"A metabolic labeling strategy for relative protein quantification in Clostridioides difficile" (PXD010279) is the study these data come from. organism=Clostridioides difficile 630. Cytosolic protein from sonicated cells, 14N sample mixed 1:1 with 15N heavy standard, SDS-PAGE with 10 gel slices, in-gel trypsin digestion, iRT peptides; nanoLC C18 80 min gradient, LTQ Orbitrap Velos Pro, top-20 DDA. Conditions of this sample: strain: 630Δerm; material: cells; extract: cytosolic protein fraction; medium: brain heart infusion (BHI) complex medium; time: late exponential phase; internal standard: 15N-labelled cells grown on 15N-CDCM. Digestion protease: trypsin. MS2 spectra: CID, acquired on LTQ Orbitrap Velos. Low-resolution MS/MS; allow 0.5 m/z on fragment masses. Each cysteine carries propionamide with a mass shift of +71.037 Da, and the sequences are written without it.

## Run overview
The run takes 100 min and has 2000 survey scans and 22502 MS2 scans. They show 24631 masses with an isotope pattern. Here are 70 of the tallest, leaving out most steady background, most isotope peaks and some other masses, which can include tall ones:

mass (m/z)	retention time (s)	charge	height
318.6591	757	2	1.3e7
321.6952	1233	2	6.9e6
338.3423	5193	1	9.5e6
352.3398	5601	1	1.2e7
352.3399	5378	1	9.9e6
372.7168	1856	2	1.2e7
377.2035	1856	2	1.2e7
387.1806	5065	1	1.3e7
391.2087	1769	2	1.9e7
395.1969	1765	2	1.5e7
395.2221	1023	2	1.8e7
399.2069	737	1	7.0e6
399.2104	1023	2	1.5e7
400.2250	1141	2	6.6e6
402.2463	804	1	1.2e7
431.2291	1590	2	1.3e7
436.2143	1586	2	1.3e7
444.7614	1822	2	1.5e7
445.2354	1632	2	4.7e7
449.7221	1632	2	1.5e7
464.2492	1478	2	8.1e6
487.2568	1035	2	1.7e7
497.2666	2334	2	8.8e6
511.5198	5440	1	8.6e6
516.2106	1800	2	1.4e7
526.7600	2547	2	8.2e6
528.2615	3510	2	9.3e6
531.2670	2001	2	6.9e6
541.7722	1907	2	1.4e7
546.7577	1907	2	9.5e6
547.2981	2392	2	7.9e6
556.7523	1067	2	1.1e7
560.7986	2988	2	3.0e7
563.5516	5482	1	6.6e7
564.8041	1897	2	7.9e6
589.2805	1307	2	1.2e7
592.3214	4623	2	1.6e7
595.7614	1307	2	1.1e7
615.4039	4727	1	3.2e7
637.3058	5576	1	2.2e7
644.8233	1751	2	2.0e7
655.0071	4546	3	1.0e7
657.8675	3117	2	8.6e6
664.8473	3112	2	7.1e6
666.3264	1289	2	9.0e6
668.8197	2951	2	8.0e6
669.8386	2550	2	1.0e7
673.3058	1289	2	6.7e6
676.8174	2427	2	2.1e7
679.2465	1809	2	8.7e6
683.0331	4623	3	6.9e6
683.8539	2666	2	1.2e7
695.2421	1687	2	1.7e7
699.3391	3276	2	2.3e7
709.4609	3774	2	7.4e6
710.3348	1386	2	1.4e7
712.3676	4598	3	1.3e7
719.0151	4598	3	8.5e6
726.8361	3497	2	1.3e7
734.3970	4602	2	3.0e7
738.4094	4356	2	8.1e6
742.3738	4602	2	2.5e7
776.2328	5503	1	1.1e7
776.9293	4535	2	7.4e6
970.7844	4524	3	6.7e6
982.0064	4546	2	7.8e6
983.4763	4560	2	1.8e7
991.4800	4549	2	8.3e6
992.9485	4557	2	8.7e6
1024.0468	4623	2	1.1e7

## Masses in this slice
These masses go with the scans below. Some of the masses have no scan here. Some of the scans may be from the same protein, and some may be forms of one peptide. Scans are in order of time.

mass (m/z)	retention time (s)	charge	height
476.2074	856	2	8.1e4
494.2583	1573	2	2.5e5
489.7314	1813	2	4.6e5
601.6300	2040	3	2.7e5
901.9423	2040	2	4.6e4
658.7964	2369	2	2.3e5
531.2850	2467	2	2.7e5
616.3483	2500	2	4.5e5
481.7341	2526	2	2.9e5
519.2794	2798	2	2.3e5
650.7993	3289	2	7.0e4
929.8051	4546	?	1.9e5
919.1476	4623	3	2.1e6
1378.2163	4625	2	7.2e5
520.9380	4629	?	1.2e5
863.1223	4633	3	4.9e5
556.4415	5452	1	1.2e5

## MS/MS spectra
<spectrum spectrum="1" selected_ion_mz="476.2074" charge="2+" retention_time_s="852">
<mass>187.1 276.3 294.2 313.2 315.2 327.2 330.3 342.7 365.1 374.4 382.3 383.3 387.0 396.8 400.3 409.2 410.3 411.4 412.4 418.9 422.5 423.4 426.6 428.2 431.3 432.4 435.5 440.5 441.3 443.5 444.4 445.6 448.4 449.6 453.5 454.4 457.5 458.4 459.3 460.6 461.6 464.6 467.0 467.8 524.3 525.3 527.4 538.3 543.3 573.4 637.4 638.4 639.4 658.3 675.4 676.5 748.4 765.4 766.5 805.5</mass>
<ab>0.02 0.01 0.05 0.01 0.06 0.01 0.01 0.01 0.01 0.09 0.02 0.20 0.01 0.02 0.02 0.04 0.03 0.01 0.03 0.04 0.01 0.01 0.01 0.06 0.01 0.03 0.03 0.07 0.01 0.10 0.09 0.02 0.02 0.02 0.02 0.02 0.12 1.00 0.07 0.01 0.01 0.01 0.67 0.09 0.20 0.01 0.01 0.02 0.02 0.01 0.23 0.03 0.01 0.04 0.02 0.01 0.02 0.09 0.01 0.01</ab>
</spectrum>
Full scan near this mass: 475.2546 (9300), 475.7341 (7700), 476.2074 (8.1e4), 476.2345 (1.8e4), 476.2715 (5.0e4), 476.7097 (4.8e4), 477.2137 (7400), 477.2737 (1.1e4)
Matched peaks:
294.2 y2
409.2 y3
524.3 y4
637.4 y5
765.4 y6
383.3 y6++
315.2 b3
428.2 b4
543.3 b5
658.3 b6
748.4 y6-NH3
374.4 y6-H2O++
400.3 a4
467.0 precursor-H2O++
638.4 y5 isotope
766.5 y6 isotope
Candidate sequences:
1. ADQIDDM[+15.9949]K	0.99
Source protein: Amidohydrolase (CD630_28410, Q183S9)

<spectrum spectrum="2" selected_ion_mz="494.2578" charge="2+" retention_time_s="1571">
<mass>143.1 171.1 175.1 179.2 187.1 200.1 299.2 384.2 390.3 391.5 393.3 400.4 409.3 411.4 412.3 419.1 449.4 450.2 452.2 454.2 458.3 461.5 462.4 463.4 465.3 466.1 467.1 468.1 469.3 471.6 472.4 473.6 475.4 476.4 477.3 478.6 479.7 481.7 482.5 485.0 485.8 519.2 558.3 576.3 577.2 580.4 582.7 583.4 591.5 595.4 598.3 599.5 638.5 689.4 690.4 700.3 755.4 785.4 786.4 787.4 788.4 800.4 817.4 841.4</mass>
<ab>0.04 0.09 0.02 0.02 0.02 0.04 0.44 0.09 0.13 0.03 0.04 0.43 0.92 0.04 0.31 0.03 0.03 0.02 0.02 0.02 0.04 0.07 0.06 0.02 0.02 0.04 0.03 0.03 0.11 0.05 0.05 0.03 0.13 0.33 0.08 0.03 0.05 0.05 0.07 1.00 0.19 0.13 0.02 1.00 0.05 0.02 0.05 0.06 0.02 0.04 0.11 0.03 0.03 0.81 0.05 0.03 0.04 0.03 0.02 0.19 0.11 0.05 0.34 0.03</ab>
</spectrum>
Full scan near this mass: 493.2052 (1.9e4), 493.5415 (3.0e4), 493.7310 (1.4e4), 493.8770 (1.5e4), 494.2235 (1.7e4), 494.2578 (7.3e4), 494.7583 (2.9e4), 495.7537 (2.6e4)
Matched peaks:
390.3 y3
519.2 y4
576.3 y5
689.4 y6
817.4 y7
409.3 y7++
171.1 b2
299.2 b3
412.3 b4
469.3 b5
598.3 b6
841.4 b8
558.3 y5-H2O
800.4 y7-NH3
452.2 b5-NH3
580.4 b6-H2O
143.1 a2
384.2 a4
485.0 precursor-H2O++
577.2 y5 isotope
690.4 y6 isotope
Candidate sequences:
1. GIQIGENEK	0.99
Source protein: Amidohydrolase (CD630_28410, Q183S9)

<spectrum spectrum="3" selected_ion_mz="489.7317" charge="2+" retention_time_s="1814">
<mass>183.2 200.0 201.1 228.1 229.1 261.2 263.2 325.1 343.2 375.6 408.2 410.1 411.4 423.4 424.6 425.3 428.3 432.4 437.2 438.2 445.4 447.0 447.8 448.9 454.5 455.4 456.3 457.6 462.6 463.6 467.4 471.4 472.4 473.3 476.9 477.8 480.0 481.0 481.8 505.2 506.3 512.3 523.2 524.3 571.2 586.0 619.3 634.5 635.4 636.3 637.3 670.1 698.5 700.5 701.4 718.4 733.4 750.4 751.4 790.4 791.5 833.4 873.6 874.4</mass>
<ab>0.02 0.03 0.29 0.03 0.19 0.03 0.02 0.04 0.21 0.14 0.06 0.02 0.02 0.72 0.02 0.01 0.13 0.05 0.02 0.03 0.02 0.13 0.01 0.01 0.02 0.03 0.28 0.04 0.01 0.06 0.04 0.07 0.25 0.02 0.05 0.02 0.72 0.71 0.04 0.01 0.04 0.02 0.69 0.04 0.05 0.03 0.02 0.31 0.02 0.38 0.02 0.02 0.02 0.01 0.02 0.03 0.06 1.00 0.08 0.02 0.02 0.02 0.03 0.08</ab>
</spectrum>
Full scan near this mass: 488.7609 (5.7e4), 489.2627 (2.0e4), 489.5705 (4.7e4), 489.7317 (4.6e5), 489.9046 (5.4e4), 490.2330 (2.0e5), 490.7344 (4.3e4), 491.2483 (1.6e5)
Matched peaks:
261.2 y2
408.2 y3
523.2 y4
636.3 y5
750.4 y6
375.6 y6++
432.4 y7++
229.1 b2
343.2 b3
456.3 b4
571.2 b5
718.4 b6
506.3 y4-NH3
733.4 y6-NH3
423.4 y7-H2O++
325.1 b3-H2O
438.2 b4-H2O
201.1 a2
428.3 a4
524.3 y4 isotope
637.3 y5 isotope
751.4 y6 isotope
Candidate sequences:
1. DLNIDM[+15.9949]NK	0.99
Source protein: Acetyl-CoA acetyltransferase (thlA, Q18AR0)

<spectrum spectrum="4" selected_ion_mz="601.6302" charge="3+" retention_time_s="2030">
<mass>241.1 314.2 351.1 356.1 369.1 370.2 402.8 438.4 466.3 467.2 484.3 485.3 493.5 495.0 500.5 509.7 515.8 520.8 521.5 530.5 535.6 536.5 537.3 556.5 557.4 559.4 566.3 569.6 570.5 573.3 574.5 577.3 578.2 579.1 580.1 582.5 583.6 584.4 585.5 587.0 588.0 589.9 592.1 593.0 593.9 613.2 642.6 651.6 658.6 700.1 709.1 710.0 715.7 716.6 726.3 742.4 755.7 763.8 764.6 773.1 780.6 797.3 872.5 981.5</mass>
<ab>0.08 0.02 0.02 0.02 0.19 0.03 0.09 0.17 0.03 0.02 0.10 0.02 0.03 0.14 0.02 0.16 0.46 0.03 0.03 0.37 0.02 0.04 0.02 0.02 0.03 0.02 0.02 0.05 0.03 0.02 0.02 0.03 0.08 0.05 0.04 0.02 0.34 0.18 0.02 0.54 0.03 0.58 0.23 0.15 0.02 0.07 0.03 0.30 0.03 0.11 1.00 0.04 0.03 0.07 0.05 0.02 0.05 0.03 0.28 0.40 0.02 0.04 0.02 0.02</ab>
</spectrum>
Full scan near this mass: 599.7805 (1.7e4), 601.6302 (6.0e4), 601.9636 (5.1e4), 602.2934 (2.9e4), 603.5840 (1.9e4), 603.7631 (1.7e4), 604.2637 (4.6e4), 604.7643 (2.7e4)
Matched peaks:
402.8 y7++
438.4 y8++
495.0 y9++
530.5 y10++
587.0 y11++
651.6 y12++
709.1 y13++
773.1 y14++
515.8 y14+++
241.1 b2-H2O
369.1 b3-H2O
484.3 b4-H2O
613.2 b5-H2O
726.3 b6-H2O
797.3 b7-H2O
981.5 b9-H2O
578.2 y11-H2O++ or y11-NH3++
485.3 b4-H2O isotope
Candidate sequences:
1. EEQDELALASQNKAEK	0.99
Source protein: Acetyl-CoA acetyltransferase (thlA, Q18AR0)

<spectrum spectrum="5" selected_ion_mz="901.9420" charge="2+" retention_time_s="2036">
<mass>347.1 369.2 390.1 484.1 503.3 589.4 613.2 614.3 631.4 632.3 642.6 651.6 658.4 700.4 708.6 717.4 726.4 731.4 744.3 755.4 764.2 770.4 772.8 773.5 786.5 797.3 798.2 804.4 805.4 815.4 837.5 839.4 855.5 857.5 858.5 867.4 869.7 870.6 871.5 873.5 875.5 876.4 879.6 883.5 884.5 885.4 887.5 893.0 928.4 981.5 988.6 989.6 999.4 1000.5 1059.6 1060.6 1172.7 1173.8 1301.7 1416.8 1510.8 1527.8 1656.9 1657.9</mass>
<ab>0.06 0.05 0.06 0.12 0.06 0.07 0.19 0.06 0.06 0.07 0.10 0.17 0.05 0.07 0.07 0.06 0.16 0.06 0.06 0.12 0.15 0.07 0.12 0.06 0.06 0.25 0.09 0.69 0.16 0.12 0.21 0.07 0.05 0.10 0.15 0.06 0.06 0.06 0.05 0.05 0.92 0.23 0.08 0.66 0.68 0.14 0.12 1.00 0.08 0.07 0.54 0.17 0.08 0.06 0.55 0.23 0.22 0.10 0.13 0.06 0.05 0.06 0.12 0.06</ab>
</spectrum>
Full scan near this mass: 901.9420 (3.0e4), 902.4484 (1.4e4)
Matched peaks:
347.1 y3
589.4 y5
717.4 y6
804.4 y7
875.5 y8
988.6 y9
1059.6 y10
1172.7 y11
1301.7 y12
651.6 y12++
1416.8 y13
772.8 y14++
837.5 y15++
631.4 b5
744.3 b6
815.4 b7
928.4 b8
999.4 b9
700.4 y6-NH3
786.5 y7-H2O
857.5 y8-H2O
858.5 y8-NH3
642.6 y12-H2O++
369.2 b3-H2O
484.1 b4-H2O
613.2 b5-H2O
726.4 b6-H2O
797.3 b7-H2O
981.5 b9-H2O
1510.8 b14-NH3
1656.9 b15 or y15-NH3
893.0 precursor-H2O++
805.4 y7 isotope
876.4 y8 isotope
989.6 y9 isotope
1000.5 b9 isotope
1060.6 y10 isotope
1173.8 y11 isotope
Candidate sequences:
1. EEQDELALASQNKAEK	0.99
Source protein: Acetyl-CoA acetyltransferase (thlA, Q18AR0)

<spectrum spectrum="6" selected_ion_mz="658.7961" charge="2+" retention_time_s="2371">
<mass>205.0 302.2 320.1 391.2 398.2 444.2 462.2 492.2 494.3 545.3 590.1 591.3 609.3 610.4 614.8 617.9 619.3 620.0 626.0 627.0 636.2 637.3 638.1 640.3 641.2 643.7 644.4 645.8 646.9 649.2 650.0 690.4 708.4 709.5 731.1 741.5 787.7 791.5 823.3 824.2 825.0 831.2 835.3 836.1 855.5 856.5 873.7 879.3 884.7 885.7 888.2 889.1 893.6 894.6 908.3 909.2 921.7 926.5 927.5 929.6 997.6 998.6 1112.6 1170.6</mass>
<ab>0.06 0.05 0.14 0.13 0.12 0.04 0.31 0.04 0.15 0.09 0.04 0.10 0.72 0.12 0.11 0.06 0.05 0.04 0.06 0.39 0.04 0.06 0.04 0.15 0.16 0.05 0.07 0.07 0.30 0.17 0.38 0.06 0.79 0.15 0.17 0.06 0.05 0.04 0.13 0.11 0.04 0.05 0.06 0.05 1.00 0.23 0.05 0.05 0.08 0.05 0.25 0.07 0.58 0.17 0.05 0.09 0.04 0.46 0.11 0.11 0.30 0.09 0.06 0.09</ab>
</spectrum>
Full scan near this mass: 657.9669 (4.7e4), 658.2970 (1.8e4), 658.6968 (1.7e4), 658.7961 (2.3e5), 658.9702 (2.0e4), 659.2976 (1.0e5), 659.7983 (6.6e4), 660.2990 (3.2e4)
Matched peaks:
494.3 y4
708.4 y6
855.5 y7
926.5 y8
997.6 y9
1112.6 y10
205.0 b2
320.1 b3
391.2 b4
462.2 b5
823.3 b8
1170.6 b11
302.2 b3-H2O
444.2 b5-H2O
591.3 b6-H2O
609.3 y5 or b6
650.0 precursor-H2O++
709.5 y6 isotope
856.5 y7 isotope
927.5 y8 isotope
998.6 y9 isotope
Candidate sequences:
1. M[+15.9949]GDAAFVDSM[+15.9949]IK	0.99
Source protein: Acetyl-CoA acetyltransferase (thlA, Q18AR0)

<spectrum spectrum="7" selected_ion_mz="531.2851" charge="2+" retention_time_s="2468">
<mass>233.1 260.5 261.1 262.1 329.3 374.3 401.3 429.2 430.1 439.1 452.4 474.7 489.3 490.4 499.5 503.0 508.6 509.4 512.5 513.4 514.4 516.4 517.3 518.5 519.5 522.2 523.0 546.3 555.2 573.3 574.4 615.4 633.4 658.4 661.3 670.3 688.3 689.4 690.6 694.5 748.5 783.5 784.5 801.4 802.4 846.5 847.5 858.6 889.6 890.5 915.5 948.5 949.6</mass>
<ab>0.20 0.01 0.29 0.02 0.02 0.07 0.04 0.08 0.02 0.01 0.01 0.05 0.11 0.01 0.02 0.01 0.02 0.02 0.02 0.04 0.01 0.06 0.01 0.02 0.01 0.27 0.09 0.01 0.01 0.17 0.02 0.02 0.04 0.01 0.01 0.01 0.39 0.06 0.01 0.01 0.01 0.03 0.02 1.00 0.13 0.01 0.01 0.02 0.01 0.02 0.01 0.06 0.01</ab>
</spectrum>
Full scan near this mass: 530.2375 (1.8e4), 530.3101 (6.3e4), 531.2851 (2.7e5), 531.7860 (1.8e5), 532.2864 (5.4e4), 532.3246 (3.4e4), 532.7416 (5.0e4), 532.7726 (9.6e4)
Matched peaks:
429.2 y4
516.4 y5
573.3 y6
688.3 y7
801.4 y8
401.3 y8++
948.5 y9
474.7 y9++
261.1 b2
374.3 b3
489.3 b4
633.4 b6
783.5 y8-H2O
615.4 b6-H2O
233.1 a2
522.2 precursor-H2O++
430.1 y4 isotope
490.4 b4 isotope
517.3 y5 isotope
574.4 y6 isotope
689.4 y7 isotope
784.5 y8-H2O isotope
802.4 y8 isotope
949.6 y9 isotope
Candidate sequences:
1. IFLDGSPQGK	0.99
Source protein: Amidohydrolase (CD630_28410, Q183S9)

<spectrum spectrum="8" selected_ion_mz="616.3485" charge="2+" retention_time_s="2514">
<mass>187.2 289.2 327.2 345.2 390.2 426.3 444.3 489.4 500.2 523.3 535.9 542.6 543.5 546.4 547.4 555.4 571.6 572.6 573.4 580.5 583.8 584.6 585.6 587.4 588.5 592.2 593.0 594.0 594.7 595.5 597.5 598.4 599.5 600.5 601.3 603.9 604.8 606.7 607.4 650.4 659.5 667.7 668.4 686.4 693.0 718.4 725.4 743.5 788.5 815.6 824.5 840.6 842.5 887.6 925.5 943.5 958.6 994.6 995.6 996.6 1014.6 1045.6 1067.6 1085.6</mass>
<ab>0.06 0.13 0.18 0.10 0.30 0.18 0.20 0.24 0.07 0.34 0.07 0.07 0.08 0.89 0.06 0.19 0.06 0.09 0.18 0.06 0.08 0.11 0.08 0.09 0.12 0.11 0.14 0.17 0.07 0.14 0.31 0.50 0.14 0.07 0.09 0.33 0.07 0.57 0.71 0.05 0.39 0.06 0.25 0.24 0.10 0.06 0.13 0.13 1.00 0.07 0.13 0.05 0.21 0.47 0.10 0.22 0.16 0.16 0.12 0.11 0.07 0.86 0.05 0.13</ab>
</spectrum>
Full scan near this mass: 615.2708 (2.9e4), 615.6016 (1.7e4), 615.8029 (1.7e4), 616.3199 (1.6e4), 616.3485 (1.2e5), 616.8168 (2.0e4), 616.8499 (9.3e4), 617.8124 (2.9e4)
Matched peaks:
289.2 y3
390.2 y4
489.4 y5
546.4 y6
659.5 y7
788.5 y8
887.6 y9
958.6 y10
1045.6 y11
523.3 y11++
187.2 b2
345.2 b4
444.3 b5
573.4 b6
686.4 b7
743.5 b8
842.5 b9
943.5 b10
1014.6 b11
1085.6 b12
327.2 b4-H2O
426.3 b5-H2O
555.4 b6-H2O
668.4 b7-H2O
725.4 b8-H2O
824.5 b9-H2O
925.5 b10-H2O
1067.6 b12-H2O
607.4 precursor-H2O++
547.4 y6 isotope
Candidate sequences:
1. SVSAVELGVTAAK	0.99
Source protein: Acetyl-CoA acetyltransferase (thlA, Q18AR0) (or a close relative)

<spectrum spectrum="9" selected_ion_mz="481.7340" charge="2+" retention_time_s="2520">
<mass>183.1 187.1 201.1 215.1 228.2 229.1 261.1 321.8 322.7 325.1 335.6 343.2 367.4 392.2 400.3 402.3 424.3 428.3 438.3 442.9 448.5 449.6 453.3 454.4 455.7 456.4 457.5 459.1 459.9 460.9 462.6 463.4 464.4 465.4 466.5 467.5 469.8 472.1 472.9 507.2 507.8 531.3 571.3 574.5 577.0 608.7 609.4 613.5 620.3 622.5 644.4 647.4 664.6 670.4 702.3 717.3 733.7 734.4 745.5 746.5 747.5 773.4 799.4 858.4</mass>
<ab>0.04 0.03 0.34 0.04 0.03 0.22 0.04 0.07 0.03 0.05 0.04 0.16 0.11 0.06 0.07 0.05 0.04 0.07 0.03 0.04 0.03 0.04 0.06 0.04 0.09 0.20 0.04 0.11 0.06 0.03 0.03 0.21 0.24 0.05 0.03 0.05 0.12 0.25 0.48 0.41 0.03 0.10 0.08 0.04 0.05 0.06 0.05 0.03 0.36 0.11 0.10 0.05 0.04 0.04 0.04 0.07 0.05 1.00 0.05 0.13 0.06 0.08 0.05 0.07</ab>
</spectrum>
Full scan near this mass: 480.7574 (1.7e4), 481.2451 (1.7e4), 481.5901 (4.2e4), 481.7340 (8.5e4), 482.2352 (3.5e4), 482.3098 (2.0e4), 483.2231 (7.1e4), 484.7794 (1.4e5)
Compared with scan 3, this peptide measures about 16.00 Da lighter. Recurring here: that scan's b2, b3, b5 and y2. Moved by the same mass: that scan's b6 to 702.3, y3 to 392.2, y4 to 507.2, y5 to 620.3, y6 to 734.4.
Matched peaks:
261.1 y2
392.2 y3
507.2 y4
620.3 y5
734.4 y6
424.3 y7++
229.1 b2
343.2 b3
571.3 b5
702.3 b6
717.3 y6-NH3
325.1 b3-H2O
438.3 b4-H2O
201.1 a2
428.3 a4
472.9 precursor-H2O++
Candidate sequences:
1. DLNIDMNK	0.99
Source protein: Acetyl-CoA acetyltransferase (thlA, Q18AR0)

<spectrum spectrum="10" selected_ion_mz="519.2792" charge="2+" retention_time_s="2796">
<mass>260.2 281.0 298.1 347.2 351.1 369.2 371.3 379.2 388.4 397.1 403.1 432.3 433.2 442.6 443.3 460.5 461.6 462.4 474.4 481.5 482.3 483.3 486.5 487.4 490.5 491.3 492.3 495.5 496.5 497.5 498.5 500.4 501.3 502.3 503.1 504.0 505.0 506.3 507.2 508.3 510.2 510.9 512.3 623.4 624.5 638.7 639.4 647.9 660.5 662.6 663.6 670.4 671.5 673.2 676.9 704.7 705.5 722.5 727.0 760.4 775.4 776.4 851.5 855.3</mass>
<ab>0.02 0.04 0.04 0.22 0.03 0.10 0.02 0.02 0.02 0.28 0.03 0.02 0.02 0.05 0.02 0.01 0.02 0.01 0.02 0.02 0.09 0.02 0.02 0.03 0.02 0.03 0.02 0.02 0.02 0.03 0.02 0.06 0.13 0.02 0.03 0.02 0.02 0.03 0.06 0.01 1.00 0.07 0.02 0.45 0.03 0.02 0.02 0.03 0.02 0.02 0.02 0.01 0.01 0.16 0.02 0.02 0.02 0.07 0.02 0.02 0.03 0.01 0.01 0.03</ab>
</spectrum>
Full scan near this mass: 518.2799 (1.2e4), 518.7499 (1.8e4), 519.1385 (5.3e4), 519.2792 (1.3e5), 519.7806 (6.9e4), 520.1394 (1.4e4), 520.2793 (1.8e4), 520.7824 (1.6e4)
Matched peaks:
347.2 y3
623.4 y5
722.5 y6
705.5 y6-NH3
298.1 b3-H2O
397.1 b4-H2O
673.2 b6-H2O
624.5 y5 isotope
Candidate sequences:
1. EGEVLYSLK	0.99
Source protein: Amidohydrolase (CD630_28410, Q183S9)

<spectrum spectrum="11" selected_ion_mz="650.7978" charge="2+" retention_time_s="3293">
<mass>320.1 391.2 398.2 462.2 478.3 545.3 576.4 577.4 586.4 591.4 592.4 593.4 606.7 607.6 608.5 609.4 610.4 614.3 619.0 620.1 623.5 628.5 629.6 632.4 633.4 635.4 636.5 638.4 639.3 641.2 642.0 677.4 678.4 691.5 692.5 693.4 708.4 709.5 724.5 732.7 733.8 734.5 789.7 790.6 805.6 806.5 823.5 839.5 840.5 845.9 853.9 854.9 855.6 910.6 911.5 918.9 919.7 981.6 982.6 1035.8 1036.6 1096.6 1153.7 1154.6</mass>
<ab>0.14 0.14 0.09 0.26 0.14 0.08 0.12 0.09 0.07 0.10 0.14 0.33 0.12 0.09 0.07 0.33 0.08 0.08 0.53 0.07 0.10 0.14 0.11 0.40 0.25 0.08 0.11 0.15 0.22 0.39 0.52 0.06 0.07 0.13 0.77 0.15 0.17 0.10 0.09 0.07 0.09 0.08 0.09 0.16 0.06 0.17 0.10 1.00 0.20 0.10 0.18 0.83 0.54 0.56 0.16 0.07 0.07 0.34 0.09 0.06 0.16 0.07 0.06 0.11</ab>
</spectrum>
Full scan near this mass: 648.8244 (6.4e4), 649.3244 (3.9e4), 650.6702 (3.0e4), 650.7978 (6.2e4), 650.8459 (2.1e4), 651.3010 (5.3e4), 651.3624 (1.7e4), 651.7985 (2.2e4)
Against scan 6, this peptide measures about 16.00 Da lighter. The peaks in common include that scan's b3, b4, b5 and b8. Moved by the same mass: that scan's b11 to 1154.6, y4 to 478.3, y6 to 692.5, y7 to 839.5, y8 to 910.6.
Matched peaks:
478.3 y4
593.4 y5
692.5 y6
839.5 y7
910.6 y8
981.6 y9
1096.6 y10
1153.7 y11
320.1 b3
391.2 b4
462.2 b5
609.4 b6
708.4 b7
823.5 b8
1154.6 b11
576.4 y5-NH3
591.4 b6-H2O
642.0 precursor-H2O++
610.4 b6 isotope
693.4 y6 isotope
709.5 b7 isotope
840.5 y7 isotope
911.5 y8 isotope
982.6 y9 isotope
Candidate sequences:
1. M[+15.9949]GDAAFVDSMIK	0.99
Source protein: Acetyl-CoA acetyltransferase (thlA, Q18AR0)

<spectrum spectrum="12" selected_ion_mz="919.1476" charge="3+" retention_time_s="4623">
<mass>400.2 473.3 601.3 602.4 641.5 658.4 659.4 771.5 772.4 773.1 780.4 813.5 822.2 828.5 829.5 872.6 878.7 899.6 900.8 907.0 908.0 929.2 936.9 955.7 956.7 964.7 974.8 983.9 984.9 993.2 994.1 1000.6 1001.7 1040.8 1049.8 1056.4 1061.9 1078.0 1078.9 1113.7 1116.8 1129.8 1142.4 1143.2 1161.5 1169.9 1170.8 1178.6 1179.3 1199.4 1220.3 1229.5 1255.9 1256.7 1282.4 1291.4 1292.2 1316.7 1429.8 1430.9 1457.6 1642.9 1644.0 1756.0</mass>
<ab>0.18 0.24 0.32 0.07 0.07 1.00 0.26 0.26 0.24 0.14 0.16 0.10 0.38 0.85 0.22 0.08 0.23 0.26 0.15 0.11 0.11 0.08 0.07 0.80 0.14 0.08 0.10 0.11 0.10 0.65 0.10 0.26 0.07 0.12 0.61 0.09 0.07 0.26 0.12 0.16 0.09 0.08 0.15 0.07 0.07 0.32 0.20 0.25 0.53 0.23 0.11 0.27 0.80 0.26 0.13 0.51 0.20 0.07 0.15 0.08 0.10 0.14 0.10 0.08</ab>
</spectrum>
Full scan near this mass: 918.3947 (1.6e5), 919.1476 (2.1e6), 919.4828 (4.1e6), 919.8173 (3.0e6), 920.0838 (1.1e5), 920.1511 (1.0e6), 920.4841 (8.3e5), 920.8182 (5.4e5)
Matched peaks:
473.3 y4
601.3 y5
658.4 y6
771.5 y7
828.5 y8
899.6 y9
1000.6 y10
1113.7 y11
1178.6 y23++
1229.5 y24++
400.2 b4
872.6 b8
1316.7 b12
1429.8 b13
1642.9 b16
822.2 b16++
1756.0 b17
878.7 b17++
929.2 b18++
964.7 b19++
993.2 b20++
1049.8 b21++
1078.0 b22++
1142.4 b23++
1199.4 b24++
1255.9 b25++
1291.4 b26++
641.5 y6-NH3
1169.9 y23-H2O++
1220.3 y24-H2O++
955.7 b19-H2O++
1040.8 b21-H2O++
1282.4 b26-H2O++
602.4 y5 isotope
659.4 y6 isotope
829.5 y8 isotope
1001.7 y10 isotope
1430.9 b13 isotope
1644.0 b16 isotope
Candidate sequences:
1. ANITPDM[+15.9949]IDESLLGGVLTAGLGQNIAR	0.99
Source protein: Acetyl-CoA acetyltransferase (thlA, Q18AR0) (or a close relative)

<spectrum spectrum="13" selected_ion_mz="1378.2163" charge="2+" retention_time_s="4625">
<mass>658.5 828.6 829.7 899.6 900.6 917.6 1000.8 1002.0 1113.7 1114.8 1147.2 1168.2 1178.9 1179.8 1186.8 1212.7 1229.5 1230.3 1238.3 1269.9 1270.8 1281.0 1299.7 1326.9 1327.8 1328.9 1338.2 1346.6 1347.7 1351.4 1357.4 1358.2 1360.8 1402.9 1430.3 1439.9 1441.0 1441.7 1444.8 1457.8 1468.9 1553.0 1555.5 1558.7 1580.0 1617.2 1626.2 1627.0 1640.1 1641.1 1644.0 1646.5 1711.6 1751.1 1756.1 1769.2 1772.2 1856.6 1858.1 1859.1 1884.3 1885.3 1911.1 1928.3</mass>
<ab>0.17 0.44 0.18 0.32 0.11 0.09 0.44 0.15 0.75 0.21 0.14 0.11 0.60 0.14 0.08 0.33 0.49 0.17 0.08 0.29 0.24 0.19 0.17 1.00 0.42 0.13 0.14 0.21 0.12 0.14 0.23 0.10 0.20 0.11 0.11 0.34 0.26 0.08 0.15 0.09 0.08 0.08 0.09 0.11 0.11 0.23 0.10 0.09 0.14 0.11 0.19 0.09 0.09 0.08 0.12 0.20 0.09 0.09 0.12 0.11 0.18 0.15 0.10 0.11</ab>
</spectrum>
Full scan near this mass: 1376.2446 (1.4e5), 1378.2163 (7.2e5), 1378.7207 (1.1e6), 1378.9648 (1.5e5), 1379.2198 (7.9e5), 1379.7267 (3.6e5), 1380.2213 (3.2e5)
Same neutral mass as scan 12, at another charge and at about the same time. Shared peaks include that scan's b17, y6, y8, y9, y10, y11, y23++ and y24++.
Matched peaks:
658.5 y6
828.6 y8
899.6 y9
1000.8 y10
1113.7 y11
1212.7 y12
1269.9 y13
1326.9 y14
1439.9 y15
1553.0 y16
1640.1 y17
1769.2 y18
1884.3 y19
1178.9 y23++
1229.5 y24++
1756.1 b17
1928.3 b19
1751.1 y18-H2O
1186.8 b11-NH3
1299.7 b12-NH3
1468.9 b14-H2O
1911.1 b19-NH3
829.7 y8 isotope
900.6 y9 isotope
1114.8 y11 isotope
1270.8 y13 isotope
1327.8 y14 isotope
1441.0 y15 isotope
1641.1 y17 isotope
1885.3 y19 isotope
Candidate sequences:
1. ANITPDM[+15.9949]IDESLLGGVLTAGLGQNIAR	0.99
Source protein: Acetyl-CoA acetyltransferase (thlA, Q18AR0) (or a close relative)

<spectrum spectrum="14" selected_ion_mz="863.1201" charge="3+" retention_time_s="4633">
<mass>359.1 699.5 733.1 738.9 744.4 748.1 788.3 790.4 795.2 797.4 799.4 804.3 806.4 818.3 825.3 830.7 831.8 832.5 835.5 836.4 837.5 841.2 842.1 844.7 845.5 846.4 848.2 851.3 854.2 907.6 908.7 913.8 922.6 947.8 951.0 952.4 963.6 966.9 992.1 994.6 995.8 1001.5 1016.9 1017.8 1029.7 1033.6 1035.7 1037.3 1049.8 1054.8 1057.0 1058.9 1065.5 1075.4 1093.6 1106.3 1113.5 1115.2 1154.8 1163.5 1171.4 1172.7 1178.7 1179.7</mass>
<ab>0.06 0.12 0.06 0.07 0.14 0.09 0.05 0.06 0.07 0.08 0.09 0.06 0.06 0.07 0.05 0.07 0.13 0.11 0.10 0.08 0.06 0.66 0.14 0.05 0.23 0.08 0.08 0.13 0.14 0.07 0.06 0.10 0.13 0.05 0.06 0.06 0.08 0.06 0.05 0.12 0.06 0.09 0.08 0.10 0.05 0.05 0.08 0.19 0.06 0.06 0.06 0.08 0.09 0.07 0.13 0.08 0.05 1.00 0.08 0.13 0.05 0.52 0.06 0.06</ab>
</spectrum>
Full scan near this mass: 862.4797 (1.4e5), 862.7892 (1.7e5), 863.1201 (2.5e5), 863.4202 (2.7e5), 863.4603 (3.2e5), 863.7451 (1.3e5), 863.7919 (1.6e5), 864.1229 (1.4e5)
Matched peaks:
359.1 y3
744.4 y8
907.6 y9
994.6 y10
1093.6 y11
795.2 y16++
748.1 b14++
797.4 b15++
841.2 b16++
922.6 b17++
951.0 b18++
1037.3 b20++
1115.2 b22++
1172.7 b23++
913.8 b17-H2O++
1106.3 b22-H2O++
1001.5 y20++ or b19++
1065.5 b21++ or y21++
Candidate sequences:
1. EKAEELGIEPLATIVSYGTAGVDPK	0.90
Source protein: Acetyl-CoA acetyltransferase (thlA, Q18AR0)

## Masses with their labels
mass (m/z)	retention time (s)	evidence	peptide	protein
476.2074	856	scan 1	ADQIDDM[+15.9949]K	Amidohydrolase (Q183S9)
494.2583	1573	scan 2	GIQIGENEK	Amidohydrolase (Q183S9)
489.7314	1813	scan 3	DLNIDM[+15.9949]NK	thlA
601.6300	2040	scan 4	EEQDELALASQNKAEK	thlA
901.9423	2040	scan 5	EEQDELALASQNKAEK	thlA
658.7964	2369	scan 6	M[+15.9949]GDAAFVDSM[+15.9949]IK	thlA
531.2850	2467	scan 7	IFLDGSPQGK	Amidohydrolase (Q183S9)
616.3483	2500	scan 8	SVSAVELGVTAAK	thlA (or a close relative)
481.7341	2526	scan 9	DLNIDMNK	thlA
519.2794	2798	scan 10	EGEVLYSLK	Amidohydrolase (Q183S9)
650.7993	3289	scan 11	M[+15.9949]GDAAFVDSMIK	thlA
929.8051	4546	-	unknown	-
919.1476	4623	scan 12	ANITPDM[+15.9949]IDESLLGGVLTAGLGQNIAR	thlA (or a close relative)
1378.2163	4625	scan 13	ANITPDM[+15.9949]IDESLLGGVLTAGLGQNIAR	thlA (or a close relative)
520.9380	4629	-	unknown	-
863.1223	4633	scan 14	EKAEELGIEPLATIVSYGTAGVDPK	thlA
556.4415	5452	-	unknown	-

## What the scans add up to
- Scans 1, 2, 7 and 10: 4 peptides of Amidohydrolase (CD630_28410, Q183S9). These scans cover residues 284-293, 377-384, 457-465 and 526-534 of its 534 residues.
- Scans 3, 4, 5, 6, 8, 9, 11, 12, 13 and 14: 6 peptides of Acetyl-CoA acetyltransferase (thlA, Q18AR0). These scans cover residues 23-35, 41-67, 134-145, 173-188, 262-286 and 329-336 of its 391 residues. 2 of the peptides could also come from a close relative.